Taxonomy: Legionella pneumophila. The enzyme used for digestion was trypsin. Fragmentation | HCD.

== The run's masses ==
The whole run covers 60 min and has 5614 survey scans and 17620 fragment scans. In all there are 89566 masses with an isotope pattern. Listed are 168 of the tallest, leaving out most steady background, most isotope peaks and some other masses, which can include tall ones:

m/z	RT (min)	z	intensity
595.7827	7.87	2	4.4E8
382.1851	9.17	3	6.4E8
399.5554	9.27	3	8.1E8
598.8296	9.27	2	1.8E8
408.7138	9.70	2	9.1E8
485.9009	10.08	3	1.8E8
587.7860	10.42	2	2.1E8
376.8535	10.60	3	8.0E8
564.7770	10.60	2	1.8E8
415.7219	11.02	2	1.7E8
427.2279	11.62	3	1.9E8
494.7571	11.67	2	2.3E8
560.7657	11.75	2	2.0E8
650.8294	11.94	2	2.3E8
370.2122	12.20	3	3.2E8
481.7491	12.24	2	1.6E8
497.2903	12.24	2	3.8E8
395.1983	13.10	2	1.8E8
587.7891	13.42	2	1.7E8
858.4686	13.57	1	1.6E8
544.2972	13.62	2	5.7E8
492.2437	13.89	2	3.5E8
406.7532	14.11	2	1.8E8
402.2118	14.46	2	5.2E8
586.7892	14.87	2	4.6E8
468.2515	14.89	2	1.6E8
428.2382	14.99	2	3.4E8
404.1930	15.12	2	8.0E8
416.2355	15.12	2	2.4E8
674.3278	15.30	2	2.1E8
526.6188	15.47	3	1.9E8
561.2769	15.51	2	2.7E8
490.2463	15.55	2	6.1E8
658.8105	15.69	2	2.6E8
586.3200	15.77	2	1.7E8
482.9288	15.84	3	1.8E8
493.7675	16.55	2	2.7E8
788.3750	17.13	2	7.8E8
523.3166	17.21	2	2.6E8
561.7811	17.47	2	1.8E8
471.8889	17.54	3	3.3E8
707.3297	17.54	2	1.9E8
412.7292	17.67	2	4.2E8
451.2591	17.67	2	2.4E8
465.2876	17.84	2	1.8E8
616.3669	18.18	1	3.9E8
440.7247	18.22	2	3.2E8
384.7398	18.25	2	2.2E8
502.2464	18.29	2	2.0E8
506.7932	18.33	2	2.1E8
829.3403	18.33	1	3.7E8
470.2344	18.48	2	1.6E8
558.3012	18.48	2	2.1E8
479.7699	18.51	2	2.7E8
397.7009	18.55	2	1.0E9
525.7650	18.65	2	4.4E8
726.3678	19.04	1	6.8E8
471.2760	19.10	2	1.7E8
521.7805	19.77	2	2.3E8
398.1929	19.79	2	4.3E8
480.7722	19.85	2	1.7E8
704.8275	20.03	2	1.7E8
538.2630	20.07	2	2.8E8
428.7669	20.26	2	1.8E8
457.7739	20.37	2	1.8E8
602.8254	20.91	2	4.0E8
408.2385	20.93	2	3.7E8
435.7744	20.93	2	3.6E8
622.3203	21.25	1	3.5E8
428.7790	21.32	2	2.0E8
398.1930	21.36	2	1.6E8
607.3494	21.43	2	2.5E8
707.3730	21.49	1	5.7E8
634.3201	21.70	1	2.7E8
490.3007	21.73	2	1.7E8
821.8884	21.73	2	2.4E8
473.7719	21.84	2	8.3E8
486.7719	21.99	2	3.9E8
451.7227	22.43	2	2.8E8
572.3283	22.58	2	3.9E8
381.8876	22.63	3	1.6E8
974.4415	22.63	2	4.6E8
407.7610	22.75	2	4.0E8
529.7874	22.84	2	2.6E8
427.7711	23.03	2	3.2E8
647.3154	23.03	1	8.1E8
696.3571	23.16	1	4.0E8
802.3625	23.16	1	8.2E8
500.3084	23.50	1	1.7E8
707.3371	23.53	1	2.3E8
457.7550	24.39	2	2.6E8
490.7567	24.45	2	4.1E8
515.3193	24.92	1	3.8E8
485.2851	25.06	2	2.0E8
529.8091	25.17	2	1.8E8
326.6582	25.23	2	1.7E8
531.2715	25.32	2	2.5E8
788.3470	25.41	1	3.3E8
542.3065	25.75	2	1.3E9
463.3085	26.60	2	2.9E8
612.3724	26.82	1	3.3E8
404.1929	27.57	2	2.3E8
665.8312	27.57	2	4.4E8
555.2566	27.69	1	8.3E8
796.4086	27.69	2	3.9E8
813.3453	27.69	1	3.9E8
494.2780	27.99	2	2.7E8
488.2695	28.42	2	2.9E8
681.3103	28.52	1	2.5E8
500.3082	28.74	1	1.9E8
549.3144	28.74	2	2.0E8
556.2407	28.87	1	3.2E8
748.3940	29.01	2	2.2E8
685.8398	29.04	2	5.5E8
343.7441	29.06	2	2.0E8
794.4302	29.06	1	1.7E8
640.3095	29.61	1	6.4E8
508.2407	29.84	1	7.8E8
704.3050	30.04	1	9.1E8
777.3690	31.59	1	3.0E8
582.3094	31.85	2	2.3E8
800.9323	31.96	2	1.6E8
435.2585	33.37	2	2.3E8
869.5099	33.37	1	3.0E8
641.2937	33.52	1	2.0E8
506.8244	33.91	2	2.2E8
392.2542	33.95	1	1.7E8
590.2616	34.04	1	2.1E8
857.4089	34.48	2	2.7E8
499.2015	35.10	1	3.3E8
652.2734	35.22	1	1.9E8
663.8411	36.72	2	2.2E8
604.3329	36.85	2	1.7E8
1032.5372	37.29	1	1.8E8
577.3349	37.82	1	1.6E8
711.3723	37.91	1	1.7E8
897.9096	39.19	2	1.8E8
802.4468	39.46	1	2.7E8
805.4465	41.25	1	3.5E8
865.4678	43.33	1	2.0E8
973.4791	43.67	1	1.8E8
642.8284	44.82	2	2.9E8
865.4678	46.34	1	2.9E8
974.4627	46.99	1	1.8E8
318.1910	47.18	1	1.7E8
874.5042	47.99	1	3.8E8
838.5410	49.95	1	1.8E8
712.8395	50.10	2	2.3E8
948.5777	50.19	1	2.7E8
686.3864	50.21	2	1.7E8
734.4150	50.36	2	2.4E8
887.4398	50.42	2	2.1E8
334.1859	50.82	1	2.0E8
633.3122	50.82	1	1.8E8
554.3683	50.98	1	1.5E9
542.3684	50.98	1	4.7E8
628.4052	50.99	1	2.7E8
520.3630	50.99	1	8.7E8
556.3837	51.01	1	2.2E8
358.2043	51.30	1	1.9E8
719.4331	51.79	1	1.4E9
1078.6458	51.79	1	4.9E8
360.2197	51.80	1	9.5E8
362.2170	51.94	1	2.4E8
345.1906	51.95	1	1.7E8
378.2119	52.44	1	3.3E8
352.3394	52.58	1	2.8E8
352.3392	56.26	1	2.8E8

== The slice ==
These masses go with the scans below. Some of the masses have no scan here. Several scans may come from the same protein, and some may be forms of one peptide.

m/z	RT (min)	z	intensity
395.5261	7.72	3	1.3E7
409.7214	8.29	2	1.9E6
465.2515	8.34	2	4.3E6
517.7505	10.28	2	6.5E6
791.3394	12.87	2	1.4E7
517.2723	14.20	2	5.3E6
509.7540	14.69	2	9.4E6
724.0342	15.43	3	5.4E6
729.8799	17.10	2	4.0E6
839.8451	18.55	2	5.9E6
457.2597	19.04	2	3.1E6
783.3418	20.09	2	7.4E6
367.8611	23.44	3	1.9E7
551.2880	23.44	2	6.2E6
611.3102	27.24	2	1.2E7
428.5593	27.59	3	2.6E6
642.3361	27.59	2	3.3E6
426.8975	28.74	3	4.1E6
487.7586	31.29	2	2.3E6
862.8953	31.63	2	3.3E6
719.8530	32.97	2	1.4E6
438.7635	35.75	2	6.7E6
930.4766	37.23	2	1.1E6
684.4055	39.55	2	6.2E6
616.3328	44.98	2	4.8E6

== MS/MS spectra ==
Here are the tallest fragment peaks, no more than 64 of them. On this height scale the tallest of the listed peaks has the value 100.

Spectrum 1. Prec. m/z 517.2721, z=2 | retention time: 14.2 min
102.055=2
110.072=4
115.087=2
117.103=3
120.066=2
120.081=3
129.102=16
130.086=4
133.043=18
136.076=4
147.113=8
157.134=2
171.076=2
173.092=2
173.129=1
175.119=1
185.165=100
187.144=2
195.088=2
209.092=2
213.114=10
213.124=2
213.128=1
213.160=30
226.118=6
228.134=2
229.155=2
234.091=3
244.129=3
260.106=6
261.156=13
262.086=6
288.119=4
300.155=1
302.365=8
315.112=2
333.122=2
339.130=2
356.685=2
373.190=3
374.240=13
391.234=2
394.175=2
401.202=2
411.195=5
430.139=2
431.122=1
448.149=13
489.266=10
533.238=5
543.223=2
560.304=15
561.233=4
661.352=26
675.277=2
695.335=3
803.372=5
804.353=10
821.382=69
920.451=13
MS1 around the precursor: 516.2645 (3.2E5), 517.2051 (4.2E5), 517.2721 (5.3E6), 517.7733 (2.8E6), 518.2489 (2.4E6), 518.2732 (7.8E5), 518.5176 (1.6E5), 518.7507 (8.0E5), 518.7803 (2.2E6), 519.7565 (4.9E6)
Possible identities:
#1 IVC[Carbamidomethyl]TADLNK (confidence 99%)
Protein: Malate dehydrogenase (mdh, Q5ZT13)
Ions assigned: [(129.102, "y1-H2O"), (130.086, "y1-NH3"), (133.043, "imm C(cam)"), (147.113, "y1"), (173.092, "internal TA"), (185.165, "a2"), (213.160, "b2"), (228.134, "internal LN"), (234.091, "internal C[Carbamidomethyl]T-CO"), (244.129, "y2-NH3"), (260.106, "internal VC[Carbamidomethyl]"), (261.156, "y2"), (262.086, "internal C[Carbamidomethyl]T"), (288.119, "internal TAD"), (300.155, "internal ADL"), (315.112, "internal C[Carbamidomethyl]TA-H2O"), (333.122, "internal C[Carbamidomethyl]TA"), (373.190, "b3"), (374.240, "y3"), (401.202, "internal TADL"), (411.195, "y7²⁺"), (448.149, "internal C[Carbamidomethyl]TAD"), (489.266, "y4"), (560.304, "y5"), (661.352, "y6"), (803.372, "y7-H2O"), (804.353, "y7-NH3"), (821.382, "y7"), (920.451, "y8")]

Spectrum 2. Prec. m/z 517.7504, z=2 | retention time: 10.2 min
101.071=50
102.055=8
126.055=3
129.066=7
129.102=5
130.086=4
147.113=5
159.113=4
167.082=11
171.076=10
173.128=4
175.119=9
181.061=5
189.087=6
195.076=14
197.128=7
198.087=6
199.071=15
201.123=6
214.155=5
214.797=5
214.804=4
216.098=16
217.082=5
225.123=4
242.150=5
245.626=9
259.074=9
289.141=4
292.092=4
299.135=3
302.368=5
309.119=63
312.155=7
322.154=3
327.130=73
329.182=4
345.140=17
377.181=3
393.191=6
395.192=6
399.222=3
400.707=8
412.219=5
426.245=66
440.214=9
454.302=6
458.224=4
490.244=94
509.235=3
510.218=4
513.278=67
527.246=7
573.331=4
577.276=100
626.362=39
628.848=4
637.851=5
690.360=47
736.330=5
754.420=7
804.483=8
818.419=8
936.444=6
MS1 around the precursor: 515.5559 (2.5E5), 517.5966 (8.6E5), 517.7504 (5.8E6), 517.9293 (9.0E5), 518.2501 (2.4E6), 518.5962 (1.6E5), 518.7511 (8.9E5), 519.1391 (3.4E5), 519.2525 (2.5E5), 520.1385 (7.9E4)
Possible identities:
#1 ESQLSPAM[Oxidation]R (confidence 99%)
Protein: Lpg1148 family Dot/Icm T4SS effector (JBJ86_12130, A0AAN5PKP6)
Ions assigned: [(101.071, "imm Q"), (102.055, "a1"), (173.128, "internal LS-CO"), (175.119, "y1"), (189.087, "a2"), (198.087, "internal SQ-H2O"), (199.071, "b2-H2O"), (201.123, "internal LS"), (214.155, "internal QL-CO"), (216.098, "internal SQ"), (217.082, "b2"), (242.150, "internal QL"), (245.626, "y4²⁺"), (289.141, "y5²⁺"), (322.154, "y2"), (327.130, "b3-H2O"), (329.182, "internal SQL"), (345.140, "b3"), (393.191, "y3"), (400.707, "y7-H2O²⁺"), (426.245, "y4-CH4SO"), (440.214, "b4-H2O"), (458.224, "b4"), (490.244, "y4"), (509.235, "p-NH3²⁺"), (513.278, "y5-CH4SO"), (527.246, "b5-H2O"), (577.276, "y5"), (626.362, "y6-CH4SO"), (690.360, "y6"), (754.420, "y7-CH4SO"), (818.419, "y7")]

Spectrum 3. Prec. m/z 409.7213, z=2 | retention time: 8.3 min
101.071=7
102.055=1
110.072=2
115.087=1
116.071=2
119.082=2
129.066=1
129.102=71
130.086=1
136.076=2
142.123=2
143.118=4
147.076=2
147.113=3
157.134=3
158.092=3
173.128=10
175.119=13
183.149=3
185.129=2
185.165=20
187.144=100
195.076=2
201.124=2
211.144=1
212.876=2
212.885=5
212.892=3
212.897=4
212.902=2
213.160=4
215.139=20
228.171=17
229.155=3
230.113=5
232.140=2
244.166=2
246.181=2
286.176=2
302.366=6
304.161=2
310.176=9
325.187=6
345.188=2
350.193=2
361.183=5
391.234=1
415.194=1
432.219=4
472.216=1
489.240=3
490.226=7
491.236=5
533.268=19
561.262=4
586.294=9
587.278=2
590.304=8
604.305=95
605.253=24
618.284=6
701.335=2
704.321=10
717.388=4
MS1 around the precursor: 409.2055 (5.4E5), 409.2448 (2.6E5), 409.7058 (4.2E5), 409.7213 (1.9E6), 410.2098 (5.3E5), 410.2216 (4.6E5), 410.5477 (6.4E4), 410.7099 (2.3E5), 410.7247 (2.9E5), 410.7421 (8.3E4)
Possible identities:
#1 TLATQER (confidence 99%)
Protein: Lpg1148 family Dot/Icm T4SS effector (JBJ86_12130, A0AAN5PKP6)
Ions assigned: [(101.071, "imm Q"), (102.055, "imm E"), (157.134, "internal LA-CO"), (158.092, "y1-NH3"), (175.119, "y1"), (185.129, "internal LA"), (187.144, "a2"), (215.139, "b2"), (230.113, "internal TQ"), (286.176, "b3"), (304.161, "y2"), (350.193, "y6-H2O²⁺"), (415.194, "y3-NH3"), (432.219, "y3"), (533.268, "y4"), (586.294, "y5-H2O"), (587.278, "y5-NH3"), (604.305, "y5"), (717.388, "y6")]

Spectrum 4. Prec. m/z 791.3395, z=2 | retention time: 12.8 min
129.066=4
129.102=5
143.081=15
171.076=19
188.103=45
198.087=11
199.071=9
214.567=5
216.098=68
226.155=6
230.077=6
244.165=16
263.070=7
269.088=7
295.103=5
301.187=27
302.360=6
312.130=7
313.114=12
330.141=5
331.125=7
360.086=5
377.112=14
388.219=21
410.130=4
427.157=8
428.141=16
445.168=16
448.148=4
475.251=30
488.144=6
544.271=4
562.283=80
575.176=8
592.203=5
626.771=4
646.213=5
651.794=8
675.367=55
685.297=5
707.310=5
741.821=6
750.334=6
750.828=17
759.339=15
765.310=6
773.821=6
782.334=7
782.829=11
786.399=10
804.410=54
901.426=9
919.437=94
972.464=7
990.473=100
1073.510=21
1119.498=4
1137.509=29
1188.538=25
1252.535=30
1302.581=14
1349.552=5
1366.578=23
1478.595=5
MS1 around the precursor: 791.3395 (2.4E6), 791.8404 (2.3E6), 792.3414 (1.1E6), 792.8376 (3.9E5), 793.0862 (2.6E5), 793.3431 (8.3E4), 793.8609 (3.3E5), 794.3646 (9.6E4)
Possible identities:
#1 NTNDM[Oxidation]ADELSSSGPK (confidence 99%)
Protein: Lpg1148 family Dot/Icm T4SS effector (JBJ86_12130, A0AAN5PKP6)
Ions assigned: [(129.102, "y1-H2O"), (188.103, "a2"), (198.087, "b2-H2O"), (199.071, "b2-NH3"), (216.098, "b2"), (226.155, "y2-H2O"), (230.077, "internal ND"), (244.165, "y2"), (263.070, "internal DM[Oxidation]"), (301.187, "y3"), (312.130, "b3-H2O"), (313.114, "b3-NH3"), (330.141, "b3"), (331.125, "internal TND"), (377.112, "internal NDM[Oxidation]"), (388.219, "y4"), (427.157, "b4-H2O"), (428.141, "b4-NH3"), (445.168, "b4"), (448.148, "internal NDM[Oxidation]A"), (475.251, "y5"), (544.271, "y6-H2O"), (562.283, "y6"), (575.176, "b5-NH3"), (592.203, "b5"), (626.771, "y12²⁺"), (646.213, "b6-NH3"), (675.367, "y7"), (759.339, "p-CH4SO²⁺"), (782.334, "p-H2O²⁺"), (782.829, "p-NH3²⁺"), (786.399, "y8-H2O"), (804.410, "y8"), (901.426, "y9-H2O"), (919.437, "y9"), (972.464, "y10-H2O"), (990.473, "y10"), (1073.510, "y11-CH4SO"), (1119.498, "y11-H2O"), (1137.509, "y11"), (1188.538, "y12-CH4SO"), (1252.535, "y12"), (1302.581, "y13-CH4SO"), (1349.552, "y13-NH3"), (1366.578, "y13")]

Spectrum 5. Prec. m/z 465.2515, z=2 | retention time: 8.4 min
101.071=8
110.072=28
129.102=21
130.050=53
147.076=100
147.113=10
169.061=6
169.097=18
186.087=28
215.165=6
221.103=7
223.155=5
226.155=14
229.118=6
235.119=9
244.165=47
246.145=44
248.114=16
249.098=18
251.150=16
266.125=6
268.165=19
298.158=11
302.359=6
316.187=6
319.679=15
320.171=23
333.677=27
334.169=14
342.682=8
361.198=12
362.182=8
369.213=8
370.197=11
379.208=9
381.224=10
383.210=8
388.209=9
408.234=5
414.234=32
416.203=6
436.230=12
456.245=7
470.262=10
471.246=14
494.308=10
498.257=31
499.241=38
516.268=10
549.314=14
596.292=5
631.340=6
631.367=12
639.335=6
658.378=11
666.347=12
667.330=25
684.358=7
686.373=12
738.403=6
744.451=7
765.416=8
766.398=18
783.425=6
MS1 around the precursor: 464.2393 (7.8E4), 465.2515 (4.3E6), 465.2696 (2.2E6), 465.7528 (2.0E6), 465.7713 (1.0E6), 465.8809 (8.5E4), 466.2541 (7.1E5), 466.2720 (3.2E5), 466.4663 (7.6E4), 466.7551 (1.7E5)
Possible identities:
#1 QHIHPAVQ (confidence 98%)
Protein: Lpg1148 family Dot/Icm T4SS effector (JBJ86_12130, A0AAN5PKP6)
Ions assigned: [(101.071, "a1"), (110.072, "imm H"), (130.050, "y1-NH3"), (147.076, "y1"), (169.097, "internal PA"), (223.155, "internal HI-CO"), (229.118, "y2-NH3"), (235.119, "internal HP"), (246.145, "y2"), (248.114, "b2-H2O"), (249.098, "b2-NH3"), (251.150, "internal HI"), (266.125, "b2"), (268.165, "internal PAV"), (298.158, "b5-H2O²⁺"), (333.677, "b6-H2O²⁺"), (334.169, "b6-NH3²⁺"), (342.682, "b6²⁺"), (361.198, "b3-H2O"), (362.182, "b3-NH3"), (379.208, "b3"), (383.210, "b7-H2O²⁺"), (388.209, "internal HIH"), (414.234, "y4"), (456.245, "p-H2O²⁺"), (498.257, "b4-H2O"), (499.241, "b4-NH3"), (516.268, "b4"), (596.292, "b5-NH3"), (666.347, "b6-H2O"), (667.330, "b6-NH3"), (684.358, "b6"), (765.416, "b7-H2O"), (766.398, "b7-NH3"), (783.425, "b7")]

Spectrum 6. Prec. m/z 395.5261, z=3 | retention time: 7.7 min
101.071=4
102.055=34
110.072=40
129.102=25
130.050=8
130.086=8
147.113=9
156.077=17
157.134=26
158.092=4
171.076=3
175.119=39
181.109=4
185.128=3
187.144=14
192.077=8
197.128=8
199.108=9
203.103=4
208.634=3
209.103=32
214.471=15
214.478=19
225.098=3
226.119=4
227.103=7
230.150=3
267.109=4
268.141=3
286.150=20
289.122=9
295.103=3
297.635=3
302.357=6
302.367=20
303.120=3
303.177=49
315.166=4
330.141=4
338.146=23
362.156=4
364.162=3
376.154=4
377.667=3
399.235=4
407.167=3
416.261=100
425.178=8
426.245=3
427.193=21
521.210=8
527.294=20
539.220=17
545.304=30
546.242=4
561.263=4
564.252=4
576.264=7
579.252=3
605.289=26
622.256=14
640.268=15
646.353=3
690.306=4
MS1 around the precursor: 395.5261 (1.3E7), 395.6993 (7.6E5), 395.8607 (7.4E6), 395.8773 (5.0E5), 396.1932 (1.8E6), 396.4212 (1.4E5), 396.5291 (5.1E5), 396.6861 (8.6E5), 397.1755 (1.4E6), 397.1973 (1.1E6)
Possible identities:
#1 AHESNTEIQR (confidence 99%)
Protein: Lpg1148 family Dot/Icm T4SS effector (JBJ86_12130, A0AAN5PKP6)
Ions assigned: [(101.071, "imm Q"), (102.055, "imm E"), (110.072, "imm H"), (158.092, "y1-NH3"), (175.119, "y1"), (181.109, "a2"), (208.634, "y3²⁺"), (209.103, "b2"), (267.109, "internal HE"), (286.150, "y2-NH3"), (303.177, "y2"), (315.166, "y5-NH3²⁺"), (338.146, "b3"), (376.154, "b7-H2O²⁺"), (399.235, "y3-NH3"), (407.167, "b4-H2O"), (416.261, "y3"), (425.178, "b4"), (521.210, "b5-H2O"), (527.294, "y4-H2O"), (539.220, "b5"), (545.304, "y4"), (622.256, "b6-H2O"), (640.268, "b6"), (646.353, "y5")]

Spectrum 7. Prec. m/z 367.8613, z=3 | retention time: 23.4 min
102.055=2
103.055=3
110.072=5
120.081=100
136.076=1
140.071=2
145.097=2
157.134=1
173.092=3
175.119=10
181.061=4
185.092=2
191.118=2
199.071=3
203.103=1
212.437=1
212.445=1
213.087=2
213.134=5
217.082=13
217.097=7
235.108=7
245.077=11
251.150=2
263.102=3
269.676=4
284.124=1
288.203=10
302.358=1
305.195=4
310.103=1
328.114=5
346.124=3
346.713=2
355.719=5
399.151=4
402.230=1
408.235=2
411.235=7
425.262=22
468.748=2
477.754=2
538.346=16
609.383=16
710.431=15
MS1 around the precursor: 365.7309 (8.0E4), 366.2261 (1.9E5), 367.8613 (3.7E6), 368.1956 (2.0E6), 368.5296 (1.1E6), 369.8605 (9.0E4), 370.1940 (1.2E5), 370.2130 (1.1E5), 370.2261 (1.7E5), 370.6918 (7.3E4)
Possible identities:
#1 FDETALHLR (confidence 99%)
Protein: Lpg1148 family Dot/Icm T4SS effector (JBJ86_12130, A0AAN5PKP6)
Ions assigned: [(102.055, "imm E"), (110.072, "imm H"), (120.081, "imm F"), (145.097, "internal TA-CO"), (173.092, "internal TA"), (175.119, "y1"), (213.134, "y3²⁺"), (217.082, "internal DE-CO"), (235.108, "a2"), (245.077, "internal DE"), (251.150, "internal LH"), (263.102, "b2"), (269.676, "y4²⁺"), (288.203, "y2"), (305.195, "y5²⁺"), (328.114, "internal DET-H2O"), (346.124, "internal DET"), (346.713, "y6-H2O²⁺"), (355.719, "y6²⁺"), (408.235, "y3-NH3"), (411.235, "y7-H2O²⁺"), (425.262, "y3"), (468.748, "y8-H2O²⁺"), (477.754, "y8²⁺"), (538.346, "y4"), (609.383, "y5"), (710.431, "y6")]

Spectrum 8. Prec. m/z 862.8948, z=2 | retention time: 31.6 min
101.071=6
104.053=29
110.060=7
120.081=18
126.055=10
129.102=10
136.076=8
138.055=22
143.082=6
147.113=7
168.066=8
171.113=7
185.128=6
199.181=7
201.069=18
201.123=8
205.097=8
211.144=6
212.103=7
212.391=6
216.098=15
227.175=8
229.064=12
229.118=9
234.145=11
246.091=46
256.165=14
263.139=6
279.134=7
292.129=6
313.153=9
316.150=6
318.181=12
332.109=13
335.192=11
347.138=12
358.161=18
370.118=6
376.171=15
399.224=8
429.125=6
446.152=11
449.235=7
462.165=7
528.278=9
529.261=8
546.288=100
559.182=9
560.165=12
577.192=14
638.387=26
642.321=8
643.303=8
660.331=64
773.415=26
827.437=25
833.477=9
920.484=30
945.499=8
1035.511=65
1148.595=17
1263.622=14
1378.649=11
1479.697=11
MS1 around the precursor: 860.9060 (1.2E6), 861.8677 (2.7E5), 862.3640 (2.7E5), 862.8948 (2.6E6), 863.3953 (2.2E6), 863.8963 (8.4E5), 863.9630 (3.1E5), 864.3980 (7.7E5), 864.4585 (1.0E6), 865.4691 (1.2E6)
Possible identities:
#1 MNTDDIDFINPNTSK (confidence 99%)
Protein: Transmembrane protein (JBJ86_12135, A0AAN5PI78)
Ions assigned: [(104.053, "imm M"), (120.081, "imm F"), (129.102, "y1-H2O"), (147.113, "y1"), (201.123, "internal DI-CO"), (212.103, "internal NP"), (216.098, "internal NT"), (229.064, "b2-NH3"), (229.118, "internal DI"), (234.145, "y2"), (246.091, "b2"), (313.153, "internal PNT"), (332.109, "internal TDD"), (335.192, "y3"), (347.138, "b3"), (446.152, "internal NTDD"), (449.235, "y4"), (462.165, "b4"), (528.278, "y5-H2O"), (529.261, "y5-NH3"), (546.288, "y5"), (559.182, "b5-H2O"), (560.165, "b5-NH3"), (577.192, "b5"), (642.321, "y6-H2O"), (643.303, "y6-NH3"), (660.331, "y6"), (773.415, "y7"), (920.484, "y8"), (1035.511, "y9"), (1148.595, "y10"), (1263.622, "y11"), (1378.649, "y12"), (1479.697, "y13")]

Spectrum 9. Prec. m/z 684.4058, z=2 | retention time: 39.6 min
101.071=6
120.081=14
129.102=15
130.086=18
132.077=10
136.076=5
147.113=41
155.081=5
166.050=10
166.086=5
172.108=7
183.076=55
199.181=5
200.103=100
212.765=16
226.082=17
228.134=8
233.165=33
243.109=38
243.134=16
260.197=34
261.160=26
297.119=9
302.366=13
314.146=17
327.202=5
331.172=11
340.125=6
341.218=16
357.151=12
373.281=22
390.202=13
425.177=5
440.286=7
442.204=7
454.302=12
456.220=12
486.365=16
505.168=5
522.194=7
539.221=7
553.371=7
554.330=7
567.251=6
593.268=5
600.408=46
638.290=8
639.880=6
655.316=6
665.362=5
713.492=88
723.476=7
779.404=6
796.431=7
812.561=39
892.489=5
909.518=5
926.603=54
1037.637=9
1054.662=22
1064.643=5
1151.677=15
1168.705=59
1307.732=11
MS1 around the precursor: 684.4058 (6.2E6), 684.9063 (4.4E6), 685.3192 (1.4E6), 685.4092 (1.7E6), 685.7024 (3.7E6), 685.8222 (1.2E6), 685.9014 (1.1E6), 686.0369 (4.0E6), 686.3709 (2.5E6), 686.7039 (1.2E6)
Possible identities:
#1 AQNQNVINLLIK (confidence 99%)
Protein: Lpg1148 family Dot/Icm T4SS effector (JBJ86_12130, A0AAN5PKP6)
Ions assigned: [(101.071, "imm Q"), (129.102, "y1-H2O"), (130.086, "y1-NH3"), (147.113, "y1"), (172.108, "a2"), (183.076, "b2-NH3"), (200.103, "b2"), (228.134, "internal IN"), (243.109, "internal QN"), (260.197, "y2"), (297.119, "b3-NH3"), (314.146, "b3"), (327.202, "internal NVI"), (341.218, "internal INL"), (357.151, "internal NQN"), (373.281, "y3"), (425.177, "b4-NH3"), (440.286, "internal VINL"), (442.204, "b4"), (454.302, "internal INLL"), (456.220, "internal NQNV"), (486.365, "y4"), (539.221, "b5-NH3"), (600.408, "y5"), (638.290, "b6-NH3"), (655.316, "b6"), (713.492, "y6"), (812.561, "y7"), (926.603, "y8"), (1037.637, "y9-NH3"), (1054.662, "y9"), (1151.677, "y10-NH3"), (1168.705, "y10")]

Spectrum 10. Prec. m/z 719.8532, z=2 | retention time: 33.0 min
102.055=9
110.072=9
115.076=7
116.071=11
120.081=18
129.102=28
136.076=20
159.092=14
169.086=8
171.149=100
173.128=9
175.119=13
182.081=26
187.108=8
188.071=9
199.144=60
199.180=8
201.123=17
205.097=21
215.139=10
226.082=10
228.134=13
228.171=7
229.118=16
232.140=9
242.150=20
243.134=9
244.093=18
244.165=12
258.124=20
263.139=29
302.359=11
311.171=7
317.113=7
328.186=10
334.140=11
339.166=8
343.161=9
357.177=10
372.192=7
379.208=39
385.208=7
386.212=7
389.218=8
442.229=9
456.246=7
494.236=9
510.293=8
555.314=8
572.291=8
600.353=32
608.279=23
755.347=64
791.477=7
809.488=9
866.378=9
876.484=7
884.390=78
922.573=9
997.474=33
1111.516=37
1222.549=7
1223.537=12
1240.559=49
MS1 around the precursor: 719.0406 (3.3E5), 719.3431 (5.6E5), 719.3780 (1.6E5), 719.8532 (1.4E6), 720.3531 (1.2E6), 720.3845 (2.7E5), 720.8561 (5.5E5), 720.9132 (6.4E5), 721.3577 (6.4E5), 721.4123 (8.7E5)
Possible identities:
#1 VVENLEFNDFGR (confidence 99%)
Protein: Malate dehydrogenase (mdh, Q5ZT13)
Ions assigned: [(102.055, "imm E"), (120.081, "imm F"), (171.149, "a2"), (175.119, "y1"), (199.144, "b2"), (201.123, "internal VE-CO"), (205.097, "internal FG"), (215.139, "internal LE-CO"), (226.082, "internal EN-H2O"), (228.134, "internal NL"), (229.118, "internal VE"), (232.140, "y2"), (243.134, "internal LE"), (244.093, "internal EN"), (328.186, "b3"), (339.166, "internal ENL-H2O"), (343.161, "internal VEN"), (357.177, "internal ENL"), (379.208, "y3"), (442.229, "b4"), (456.246, "internal VENL"), (494.236, "y4"), (555.314, "b5"), (608.279, "y5"), (755.347, "y6"), (866.378, "y7-H2O"), (884.390, "y7"), (997.474, "y8"), (1111.516, "y9"), (1222.549, "y10-H2O"), (1223.537, "y10-NH3"), (1240.559, "y10")]

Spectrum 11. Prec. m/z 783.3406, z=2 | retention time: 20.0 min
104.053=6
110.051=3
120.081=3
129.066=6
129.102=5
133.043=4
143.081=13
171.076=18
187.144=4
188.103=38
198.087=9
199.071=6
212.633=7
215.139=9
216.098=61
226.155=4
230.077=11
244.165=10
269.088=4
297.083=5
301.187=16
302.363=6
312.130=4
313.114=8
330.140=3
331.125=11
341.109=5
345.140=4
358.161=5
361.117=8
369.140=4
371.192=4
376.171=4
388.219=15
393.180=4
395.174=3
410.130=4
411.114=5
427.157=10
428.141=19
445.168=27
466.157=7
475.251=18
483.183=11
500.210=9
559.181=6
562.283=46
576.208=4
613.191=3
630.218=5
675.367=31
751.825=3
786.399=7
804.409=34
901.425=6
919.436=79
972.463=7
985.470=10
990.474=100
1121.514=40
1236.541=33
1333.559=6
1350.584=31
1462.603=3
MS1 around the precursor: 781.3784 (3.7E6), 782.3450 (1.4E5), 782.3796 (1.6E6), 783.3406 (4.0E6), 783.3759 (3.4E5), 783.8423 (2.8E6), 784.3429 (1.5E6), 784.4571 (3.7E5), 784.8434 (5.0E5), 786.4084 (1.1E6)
Relative to scan 4, the neutral mass is about 16.00 Da lighter. Shared peaks include scan 4's y3, y4, y5, y6, y7, y8, y9 and y10. Shifted by that mass: scan 4's b5 to 576.208, y11 to 1121.514, y12 to 1236.541, y13 to 1350.584.
Possible identities:
#1 NTNDMADELSSSGPK (confidence 99%)
Protein: Lpg1148 family Dot/Icm T4SS effector (JBJ86_12130, A0AAN5PKP6)
Ions assigned: [(104.053, "imm M"), (129.102, "y1-H2O"), (188.103, "a2"), (198.087, "b2-H2O"), (199.071, "b2-NH3"), (216.098, "b2"), (226.155, "y2-H2O"), (230.077, "internal ND"), (244.165, "y2"), (301.187, "y3"), (312.130, "b3-H2O"), (313.114, "b3-NH3"), (330.140, "b3"), (331.125, "internal TND"), (358.161, "internal DEL"), (361.117, "internal NDM"), (371.192, "y4-NH3"), (388.219, "y4"), (427.157, "b4-H2O"), (428.141, "b4-NH3"), (445.168, "b4"), (475.251, "y5"), (559.181, "b5-NH3"), (562.283, "y6"), (576.208, "b5"), (630.218, "b6-NH3"), (675.367, "y7"), (786.399, "y8-H2O"), (804.409, "y8"), (901.425, "y9-H2O"), (919.436, "y9"), (972.463, "y10-H2O"), (990.474, "y10"), (1121.514, "y11"), (1236.541, "y12"), (1333.559, "y13-NH3"), (1350.584, "y13")]

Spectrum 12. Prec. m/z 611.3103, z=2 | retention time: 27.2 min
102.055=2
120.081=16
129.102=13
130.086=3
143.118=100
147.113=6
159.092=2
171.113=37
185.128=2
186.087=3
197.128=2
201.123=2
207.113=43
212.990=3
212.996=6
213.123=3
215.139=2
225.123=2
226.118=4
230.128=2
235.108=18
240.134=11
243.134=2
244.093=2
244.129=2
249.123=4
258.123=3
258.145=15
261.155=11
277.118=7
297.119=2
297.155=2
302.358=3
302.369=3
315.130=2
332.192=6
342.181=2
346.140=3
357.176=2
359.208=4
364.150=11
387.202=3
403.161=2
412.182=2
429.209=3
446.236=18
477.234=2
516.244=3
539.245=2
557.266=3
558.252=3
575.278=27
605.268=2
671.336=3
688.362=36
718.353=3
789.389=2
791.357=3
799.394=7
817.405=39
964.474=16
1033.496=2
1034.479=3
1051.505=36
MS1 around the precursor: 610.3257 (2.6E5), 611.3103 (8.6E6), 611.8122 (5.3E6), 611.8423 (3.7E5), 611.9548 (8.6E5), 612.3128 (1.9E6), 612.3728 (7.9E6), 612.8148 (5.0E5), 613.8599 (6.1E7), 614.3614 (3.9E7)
Possible identities:
#1 GISFEIENANK (confidence 99%)
Protein: Lpg1148 family Dot/Icm T4SS effector (JBJ86_12130, A0AAN5PKP6)
Ions assigned: [(102.055, "imm E"), (120.081, "imm F"), (129.102, "y1-H2O"), (130.086, "y1-NH3"), (143.118, "a2"), (147.113, "y1"), (171.113, "b2"), (186.087, "internal NA"), (201.123, "internal IS"), (207.113, "internal SF-CO"), (215.139, "internal EI-CO"), (225.123, "internal EI-H2O"), (235.108, "internal SF"), (240.134, "b3-H2O"), (243.134, "internal EI"), (244.093, "internal EN"), (244.129, "y2-NH3"), (249.123, "internal FE-CO"), (258.145, "b3"), (261.155, "y2"), (277.118, "internal FE"), (297.119, "internal ENA-H2O"), (315.130, "internal ENA"), (332.192, "y3"), (346.140, "internal SFE-H2O"), (357.176, "internal IEN"), (364.150, "internal SFE"), (387.202, "b4-H2O"), (429.209, "y4-NH3"), (446.236, "y4"), (477.234, "internal ISFE"), (516.244, "b5-H2O"), (557.266, "y5-H2O"), (558.252, "y5-NH3"), (575.278, "y5"), (671.336, "y6-NH3"), (688.362, "y6"), (799.394, "y7-H2O"), (817.405, "y7"), (964.474, "y8"), (1033.496, "y9-H2O"), (1034.479, "y9-NH3"), (1051.505, "y9")]

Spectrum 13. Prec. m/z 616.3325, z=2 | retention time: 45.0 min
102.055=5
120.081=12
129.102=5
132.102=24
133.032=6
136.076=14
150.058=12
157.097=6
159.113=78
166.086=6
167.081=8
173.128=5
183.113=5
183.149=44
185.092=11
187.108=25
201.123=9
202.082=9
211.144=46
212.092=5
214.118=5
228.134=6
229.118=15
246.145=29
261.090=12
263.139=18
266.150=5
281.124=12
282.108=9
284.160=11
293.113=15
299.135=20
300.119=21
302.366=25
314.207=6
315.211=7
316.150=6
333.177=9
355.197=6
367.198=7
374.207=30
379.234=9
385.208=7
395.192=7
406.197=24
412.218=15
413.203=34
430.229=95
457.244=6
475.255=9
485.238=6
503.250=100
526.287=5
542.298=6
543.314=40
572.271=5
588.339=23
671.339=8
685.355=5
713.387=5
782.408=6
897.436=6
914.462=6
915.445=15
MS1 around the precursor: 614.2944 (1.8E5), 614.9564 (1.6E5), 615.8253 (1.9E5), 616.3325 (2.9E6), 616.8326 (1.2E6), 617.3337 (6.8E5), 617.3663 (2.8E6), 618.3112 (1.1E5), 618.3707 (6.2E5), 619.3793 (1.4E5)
Possible identities: no reliable match

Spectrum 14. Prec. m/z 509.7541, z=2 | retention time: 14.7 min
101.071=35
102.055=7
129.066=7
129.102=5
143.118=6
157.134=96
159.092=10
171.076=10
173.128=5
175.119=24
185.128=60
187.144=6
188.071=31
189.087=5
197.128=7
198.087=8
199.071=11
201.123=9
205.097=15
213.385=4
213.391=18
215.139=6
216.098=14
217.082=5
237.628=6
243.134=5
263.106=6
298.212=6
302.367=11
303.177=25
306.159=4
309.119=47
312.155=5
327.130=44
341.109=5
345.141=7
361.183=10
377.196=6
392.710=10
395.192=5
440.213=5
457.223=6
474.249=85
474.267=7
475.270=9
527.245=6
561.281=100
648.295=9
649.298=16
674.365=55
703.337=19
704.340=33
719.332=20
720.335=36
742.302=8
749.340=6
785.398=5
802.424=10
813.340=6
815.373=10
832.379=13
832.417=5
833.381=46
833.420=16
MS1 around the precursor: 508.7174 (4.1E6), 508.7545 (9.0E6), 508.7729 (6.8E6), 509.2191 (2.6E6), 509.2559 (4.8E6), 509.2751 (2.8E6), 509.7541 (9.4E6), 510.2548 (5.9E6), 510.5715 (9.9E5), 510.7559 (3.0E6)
Against scan 2, the neutral mass is about 15.99 Da lighter. The peaks in common include that scan's b2, b3 and y1. Shifted by that mass, divided by the ion's charge: that scan's y2 to 306.159, y3 to 377.196, y4 to 474.249, y4²⁺ to 237.628, y5 to 561.281.
Possible identities:
#1 ESQLSPAMR (confidence 99%)
Protein: Lpg1148 family Dot/Icm T4SS effector (JBJ86_12130, A0AAN5PKP6)
Ions assigned: [(101.071, "imm Q"), (102.055, "a1"), (175.119, "y1"), (189.087, "a2"), (199.071, "b2-H2O"), (217.082, "b2"), (237.628, "y4²⁺"), (306.159, "y2"), (327.130, "b3-H2O"), (345.141, "b3"), (377.196, "y3"), (392.710, "y7-H2O²⁺"), (440.213, "b4-H2O"), (457.223, "y4-NH3"), (474.249, "y4"), (527.245, "b5-H2O"), (561.281, "y5"), (674.365, "y6"), (785.398, "y7-NH3"), (802.424, "y7")]

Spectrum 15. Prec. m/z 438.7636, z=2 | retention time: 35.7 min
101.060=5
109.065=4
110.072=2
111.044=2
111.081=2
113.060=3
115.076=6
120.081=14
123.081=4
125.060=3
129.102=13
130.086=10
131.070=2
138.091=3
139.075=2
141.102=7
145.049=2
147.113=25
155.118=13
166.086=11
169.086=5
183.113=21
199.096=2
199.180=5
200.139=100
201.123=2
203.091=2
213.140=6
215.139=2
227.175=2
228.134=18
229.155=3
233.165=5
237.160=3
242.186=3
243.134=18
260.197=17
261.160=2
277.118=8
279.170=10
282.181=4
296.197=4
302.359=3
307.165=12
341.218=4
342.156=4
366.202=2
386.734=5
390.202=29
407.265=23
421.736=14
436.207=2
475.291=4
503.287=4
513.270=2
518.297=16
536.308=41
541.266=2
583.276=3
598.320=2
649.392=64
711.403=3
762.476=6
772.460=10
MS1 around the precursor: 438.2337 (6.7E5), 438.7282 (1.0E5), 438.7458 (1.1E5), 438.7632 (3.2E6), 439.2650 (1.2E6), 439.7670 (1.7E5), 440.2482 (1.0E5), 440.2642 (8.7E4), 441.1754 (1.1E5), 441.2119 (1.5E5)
Possible identities:
#1 NLIEFIK (confidence 45%)
#2 NILEFLK (confidence 45%)
#3 NIIEFLK (confidence 5%)
Mass alone cannot separate the I and L versions.
Protein: cyclic-guanylate-specific phosphodiesterase (O6C86_04120, A0AAP3HDN9)
Ions assigned for the first candidate: [(120.081, "imm F"), (129.102, "y1-H2O"), (130.086, "y1-NH3"), (147.113, "y1"), (199.180, "internal LI-CO"), (200.139, "a2"), (215.139, "internal IE-CO"), (227.175, "internal LI"), (228.134, "b2"), (233.165, "internal FI-CO"), (242.186, "y2-H2O"), (243.134, "internal IE"), (260.197, "y2"), (261.160, "internal FI"), (277.118, "internal EF"), (341.218, "b3"), (390.202, "internal IEF"), (407.265, "y3"), (503.287, "internal LIEF"), (518.297, "y4-H2O"), (536.308, "y4"), (649.392, "y5"), (762.476, "y6")]

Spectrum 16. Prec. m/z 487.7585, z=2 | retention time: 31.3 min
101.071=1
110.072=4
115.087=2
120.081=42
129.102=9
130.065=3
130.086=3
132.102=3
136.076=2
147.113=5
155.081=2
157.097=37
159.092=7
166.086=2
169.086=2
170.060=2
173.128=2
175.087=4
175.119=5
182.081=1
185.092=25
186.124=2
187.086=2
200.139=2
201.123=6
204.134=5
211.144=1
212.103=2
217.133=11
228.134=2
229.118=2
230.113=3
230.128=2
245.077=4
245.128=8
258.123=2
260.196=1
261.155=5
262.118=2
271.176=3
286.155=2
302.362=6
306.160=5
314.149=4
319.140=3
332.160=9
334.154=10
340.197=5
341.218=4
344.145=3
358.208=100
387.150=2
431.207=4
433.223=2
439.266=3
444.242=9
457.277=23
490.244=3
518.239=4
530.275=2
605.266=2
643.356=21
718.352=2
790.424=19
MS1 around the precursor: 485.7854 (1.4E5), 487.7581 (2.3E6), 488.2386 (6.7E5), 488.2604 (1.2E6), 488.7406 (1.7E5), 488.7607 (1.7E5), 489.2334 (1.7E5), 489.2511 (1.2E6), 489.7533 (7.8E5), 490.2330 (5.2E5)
Possible identities:
#1 SPFWVPGGK (confidence 99%)
Protein: Tryptophan/tyrosine permease (JBK99_13085, A0AAN5TBE2)
Ions assigned: [(120.081, "imm F"), (129.102, "y1-H2O"), (130.086, "y1-NH3"), (147.113, "y1"), (155.081, "internal PG"), (157.097, "a2"), (159.092, "imm W"), (185.092, "b2"), (186.124, "y2-H2O"), (204.134, "y2"), (212.103, "internal PGG"), (217.133, "internal PF-CO"), (245.128, "internal PF"), (261.155, "y3"), (286.155, "internal WV"), (306.160, "internal FW-CO"), (314.149, "b3-H2O"), (332.160, "b3"), (334.154, "internal FW"), (340.197, "y4-H2O"), (358.208, "y4"), (431.207, "internal PFW"), (433.223, "internal FWV"), (444.242, "y8²⁺"), (457.277, "y5"), (490.244, "a4"), (518.239, "b4"), (530.275, "internal PFWV"), (643.356, "y6"), (790.424, "y7")]

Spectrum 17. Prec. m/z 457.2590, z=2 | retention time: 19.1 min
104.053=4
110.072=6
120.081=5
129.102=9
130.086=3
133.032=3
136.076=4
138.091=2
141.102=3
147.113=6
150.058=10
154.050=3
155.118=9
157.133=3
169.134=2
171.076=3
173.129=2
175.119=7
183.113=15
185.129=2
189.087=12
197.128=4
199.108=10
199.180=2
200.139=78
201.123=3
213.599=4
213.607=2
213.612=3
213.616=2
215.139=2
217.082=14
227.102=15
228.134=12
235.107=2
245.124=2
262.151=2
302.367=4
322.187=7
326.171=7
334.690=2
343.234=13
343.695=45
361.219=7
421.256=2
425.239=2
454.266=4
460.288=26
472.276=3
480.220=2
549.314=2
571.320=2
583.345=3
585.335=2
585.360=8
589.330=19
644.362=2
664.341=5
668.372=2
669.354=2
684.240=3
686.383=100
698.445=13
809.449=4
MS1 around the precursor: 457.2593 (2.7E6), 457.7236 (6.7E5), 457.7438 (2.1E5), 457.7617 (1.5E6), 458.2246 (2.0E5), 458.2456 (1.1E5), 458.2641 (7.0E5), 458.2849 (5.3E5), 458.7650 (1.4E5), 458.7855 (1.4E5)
Possible identities:
#1 NLPEVVSR (confidence 95%)
Protein: cyclic-guanylate-specific phosphodiesterase (O6C86_04120, A0AAP3HDN9)
Ions assigned: [(175.119, "y1"), (199.108, "internal PE-CO"), (200.139, "a2"), (227.102, "internal PE"), (228.134, "b2"), (245.124, "y2-NH3"), (262.151, "y2"), (326.171, "internal PEV"), (334.690, "y6-H2O²⁺"), (343.695, "y6²⁺"), (361.219, "y3"), (425.239, "internal PEVV"), (460.288, "y4"), (571.320, "y5-H2O"), (589.330, "y5"), (668.372, "y6-H2O"), (669.354, "y6-NH3"), (686.383, "y6")]

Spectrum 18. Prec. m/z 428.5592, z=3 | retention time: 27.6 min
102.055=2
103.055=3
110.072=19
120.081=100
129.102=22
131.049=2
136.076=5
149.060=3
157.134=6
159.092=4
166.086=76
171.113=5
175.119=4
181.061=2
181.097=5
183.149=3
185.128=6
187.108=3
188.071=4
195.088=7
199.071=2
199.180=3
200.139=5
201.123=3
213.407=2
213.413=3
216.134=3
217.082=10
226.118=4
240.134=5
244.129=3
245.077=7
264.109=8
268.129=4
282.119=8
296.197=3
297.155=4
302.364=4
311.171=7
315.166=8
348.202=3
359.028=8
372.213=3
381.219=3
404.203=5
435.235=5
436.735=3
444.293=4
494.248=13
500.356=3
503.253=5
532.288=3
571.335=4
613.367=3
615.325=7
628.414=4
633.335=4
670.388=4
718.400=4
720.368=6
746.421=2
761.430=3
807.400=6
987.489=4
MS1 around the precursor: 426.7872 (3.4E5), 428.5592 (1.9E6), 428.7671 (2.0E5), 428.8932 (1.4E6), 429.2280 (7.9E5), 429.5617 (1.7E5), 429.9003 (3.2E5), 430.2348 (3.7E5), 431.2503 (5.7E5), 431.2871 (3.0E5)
Possible identities:
#1 DEKPIHSPTLF (confidence 98%)
Protein: Lpg1148 family Dot/Icm T4SS effector (JBJ86_12130, A0AAN5PKP6)
Ions assigned: [(102.055, "imm E"), (110.072, "imm H"), (120.081, "imm F"), (166.086, "y1"), (217.082, "a2"), (245.077, "b2"), (348.202, "internal PIH"), (404.203, "b7²⁺"), (435.235, "internal PIHS"), (494.248, "b9-H2O²⁺"), (503.253, "b9²⁺"), (532.288, "internal PIHSP"), (633.335, "internal PIHSPT"), (720.368, "b6"), (807.400, "b7"), (987.489, "b9-H2O")]

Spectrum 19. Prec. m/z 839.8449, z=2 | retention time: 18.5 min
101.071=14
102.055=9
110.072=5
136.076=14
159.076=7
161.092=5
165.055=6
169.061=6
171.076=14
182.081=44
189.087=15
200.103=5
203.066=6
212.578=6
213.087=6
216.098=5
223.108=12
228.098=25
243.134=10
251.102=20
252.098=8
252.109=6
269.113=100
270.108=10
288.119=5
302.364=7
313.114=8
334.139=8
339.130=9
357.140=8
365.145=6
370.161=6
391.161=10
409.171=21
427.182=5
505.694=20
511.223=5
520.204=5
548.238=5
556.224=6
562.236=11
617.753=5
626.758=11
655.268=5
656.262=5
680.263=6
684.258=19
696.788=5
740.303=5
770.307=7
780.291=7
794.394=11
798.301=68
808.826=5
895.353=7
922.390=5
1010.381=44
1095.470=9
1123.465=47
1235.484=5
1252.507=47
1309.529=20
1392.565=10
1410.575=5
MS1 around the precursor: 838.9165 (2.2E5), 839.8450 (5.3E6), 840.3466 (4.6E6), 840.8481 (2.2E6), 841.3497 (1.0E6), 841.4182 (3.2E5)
Possible identities:
#1 DSQSEHNPDLEGTSY (confidence 99%)
Protein: Lpg1148 family Dot/Icm T4SS effector (JBJ86_12130, A0AAN5PKP6)
Ions assigned: [(101.071, "imm Q"), (102.055, "imm E"), (110.072, "imm H"), (136.076, "imm Y"), (159.076, "internal GT"), (161.092, "internal TS-CO"), (171.076, "internal TS-H2O"), (182.081, "y1"), (189.087, "internal TS"), (203.066, "b2"), (213.087, "internal PD"), (216.098, "internal SQ"), (243.134, "internal LE"), (251.102, "y2-H2O"), (252.109, "internal HN"), (269.113, "y2"), (270.108, "internal EGT-H2O"), (288.119, "internal EGT"), (313.114, "b3-H2O"), (370.161, "y3"), (409.171, "y4-H2O"), (427.182, "y4"), (505.694, "b9²⁺"), (556.224, "y5"), (562.236, "b10²⁺"), (617.753, "b11-H2O²⁺"), (626.758, "b11²⁺"), (655.268, "b12²⁺"), (656.262, "a6"), (684.258, "b6"), (696.788, "b13-H2O²⁺"), (740.303, "b14-H2O²⁺"), (770.307, "a7"), (780.291, "b7-H2O"), (798.301, "b7"), (895.353, "b8"), (1010.381, "b9"), (1095.470, "a10"), (1123.465, "b10"), (1235.484, "b11-NH3"), (1252.507, "b11"), (1309.529, "b12"), (1392.565, "b13-H2O"), (1410.575, "b13")]

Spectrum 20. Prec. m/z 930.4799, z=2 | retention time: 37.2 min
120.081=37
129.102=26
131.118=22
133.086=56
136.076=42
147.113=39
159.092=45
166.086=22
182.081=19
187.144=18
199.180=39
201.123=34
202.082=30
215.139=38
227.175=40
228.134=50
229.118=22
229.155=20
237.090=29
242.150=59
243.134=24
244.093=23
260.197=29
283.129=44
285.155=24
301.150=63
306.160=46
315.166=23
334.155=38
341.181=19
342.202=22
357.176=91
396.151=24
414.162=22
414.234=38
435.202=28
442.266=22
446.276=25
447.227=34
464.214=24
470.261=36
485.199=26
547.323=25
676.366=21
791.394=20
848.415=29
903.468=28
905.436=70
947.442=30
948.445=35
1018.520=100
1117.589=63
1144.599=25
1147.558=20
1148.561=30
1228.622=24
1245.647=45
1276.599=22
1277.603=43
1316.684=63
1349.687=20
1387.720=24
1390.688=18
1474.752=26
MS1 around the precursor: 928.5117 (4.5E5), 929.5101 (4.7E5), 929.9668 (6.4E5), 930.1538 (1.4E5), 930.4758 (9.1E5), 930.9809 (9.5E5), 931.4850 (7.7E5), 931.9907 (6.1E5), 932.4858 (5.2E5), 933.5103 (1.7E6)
Possible identities:
#1 INGTSAAQVINDETWLK (confidence 99%)
Protein: Malate dehydrogenase (mdh, Q5ZT13)
Ions assigned: [(129.102, "y1-H2O"), (147.113, "y1"), (159.092, "imm W"), (228.134, "b2"), (260.197, "y2"), (285.155, "b3"), (446.276, "y3"), (547.323, "y4"), (676.366, "y5"), (791.394, "y6"), (905.436, "y7"), (1018.520, "y8"), (1117.589, "y9"), (1228.622, "y10-NH3"), (1245.647, "y10"), (1316.684, "y11"), (1387.720, "y12"), (1474.752, "y13")]

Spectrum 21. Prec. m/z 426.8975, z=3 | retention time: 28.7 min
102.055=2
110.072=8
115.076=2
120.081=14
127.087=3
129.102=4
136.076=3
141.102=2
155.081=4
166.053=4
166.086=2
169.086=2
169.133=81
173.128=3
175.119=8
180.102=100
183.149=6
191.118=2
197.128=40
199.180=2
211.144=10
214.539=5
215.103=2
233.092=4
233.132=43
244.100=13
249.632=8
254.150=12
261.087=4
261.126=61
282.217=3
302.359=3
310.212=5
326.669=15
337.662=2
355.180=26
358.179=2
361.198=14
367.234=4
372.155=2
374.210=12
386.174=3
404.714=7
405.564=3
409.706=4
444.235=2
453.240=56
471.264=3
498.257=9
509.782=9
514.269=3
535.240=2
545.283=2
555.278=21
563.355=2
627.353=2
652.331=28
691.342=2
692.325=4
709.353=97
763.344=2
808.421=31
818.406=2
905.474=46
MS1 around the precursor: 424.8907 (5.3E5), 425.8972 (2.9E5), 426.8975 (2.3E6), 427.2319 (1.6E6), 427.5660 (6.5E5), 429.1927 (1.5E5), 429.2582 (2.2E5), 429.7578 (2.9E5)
Possible identities:
#1 IM[Oxidation]IPVGPGHWR (confidence 99%)
Protein: Lpg1148 family Dot/Icm T4SS effector (JBJ86_12130, A0AAN5PKP6)
Ions assigned: [(110.072, "imm H"), (127.087, "internal GP-CO"), (155.081, "internal GP"), (175.119, "y1"), (183.149, "internal IP-CO"), (197.128, "b2-CH4SO"), (211.144, "internal IP"), (233.132, "a2"), (249.632, "y3²⁺"), (254.150, "internal PVG"), (261.126, "b2"), (310.212, "b3-CH4SO"), (326.669, "y5²⁺"), (355.180, "y6²⁺"), (358.179, "internal M[Oxidation]IP"), (361.198, "y2"), (367.234, "internal IPVG"), (374.210, "b3"), (404.714, "y7²⁺"), (405.564, "p-CH4SO³⁺"), (453.240, "y8²⁺"), (471.264, "b4"), (498.257, "y3"), (509.782, "y9²⁺"), (545.283, "internal PVGPGH"), (555.278, "y4"), (563.355, "b6-CH4SO"), (627.353, "b6"), (652.331, "y5"), (692.325, "y6-NH3"), (709.353, "y6"), (808.421, "y7"), (905.474, "y8")]

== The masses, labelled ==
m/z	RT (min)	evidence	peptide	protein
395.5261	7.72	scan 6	AHESNTEIQR	Lpg1148 family Dot/Icm T4SS effector (A0AAN5PKP6)
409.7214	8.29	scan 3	TLATQER	Lpg1148 family Dot/Icm T4SS effector (A0AAN5PKP6)
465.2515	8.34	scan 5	QHIHPAVQ	Lpg1148 family Dot/Icm T4SS effector (A0AAN5PKP6)
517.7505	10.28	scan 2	ESQLSPAM[Oxidation]R	Lpg1148 family Dot/Icm T4SS effector (A0AAN5PKP6)
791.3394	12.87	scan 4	NTNDM[Oxidation]ADELSSSGPK	Lpg1148 family Dot/Icm T4SS effector (A0AAN5PKP6)
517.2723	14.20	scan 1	IVC[Carbamidomethyl]TADLNK	mdh
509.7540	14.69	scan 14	ESQLSPAMR	Lpg1148 family Dot/Icm T4SS effector (A0AAN5PKP6)
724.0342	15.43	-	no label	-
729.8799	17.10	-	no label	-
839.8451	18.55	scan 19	DSQSEHNPDLEGTSY	Lpg1148 family Dot/Icm T4SS effector (A0AAN5PKP6)
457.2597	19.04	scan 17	NLPEVVSR	cyclic-guanylate-specific phosphodiesterase (A0AAP3HDN9)
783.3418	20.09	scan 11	NTNDMADELSSSGPK	Lpg1148 family Dot/Icm T4SS effector (A0AAN5PKP6)
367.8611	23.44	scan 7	FDETALHLR	Lpg1148 family Dot/Icm T4SS effector (A0AAN5PKP6)
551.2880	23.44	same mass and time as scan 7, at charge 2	FDETALHLR	Lpg1148 family Dot/Icm T4SS effector (A0AAN5PKP6)
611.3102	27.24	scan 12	GISFEIENANK	Lpg1148 family Dot/Icm T4SS effector (A0AAN5PKP6)
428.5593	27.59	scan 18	DEKPIHSPTLF	Lpg1148 family Dot/Icm T4SS effector (A0AAN5PKP6)
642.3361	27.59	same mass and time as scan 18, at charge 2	DEKPIHSPTLF	Lpg1148 family Dot/Icm T4SS effector (A0AAN5PKP6)
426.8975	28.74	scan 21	IM[Oxidation]IPVGPGHWR	Lpg1148 family Dot/Icm T4SS effector (A0AAN5PKP6)
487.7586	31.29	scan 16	SPFWVPGGK	Tryptophan/tyrosine permease (A0AAN5TBE2)
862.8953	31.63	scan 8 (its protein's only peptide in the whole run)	MNTDDIDFINPNTSK	Transmembrane protein (A0AAN5PI78) (rests on one peptide)
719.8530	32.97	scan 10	VVENLEFNDFGR	mdh
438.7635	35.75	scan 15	NLIEFIK (I or L uncertain)	cyclic-guanylate-specific phosphodiesterase (A0AAP3HDN9)
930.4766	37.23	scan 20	INGTSAAQVINDETWLK	mdh
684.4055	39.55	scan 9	AQNQNVINLLIK	Lpg1148 family Dot/Icm T4SS effector (A0AAN5PKP6)
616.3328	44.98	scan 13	no label	-

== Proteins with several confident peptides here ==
- Scans 1, 10 and 20: 3 peptides of Malate dehydrogenase (mdh, Q5ZT13). These scans cover residues 69-77, 201-217 and 295-306 of its 330 residues.
- Scans 2, 3, 4, 5, 6, 7, 9, 11, 12, 14, 18, 19 and 21: 11 peptides of Lpg1148 family Dot/Icm T4SS effector (JBJ86_12130, A0AAN5PKP6). These scans cover residues 56-67, 71-85, 112-120, 175-185, 311-318, 341-351, 363-371, 441-450, 469-479 and 481-502 of its 503 residues.
- Scans 15 and 17: 2 peptides of cyclic-guanylate-specific phosphodiesterase (O6C86_04120, A0AAP3HDN9). These scans cover residues 616-623 and 757-763 of its 771 residues.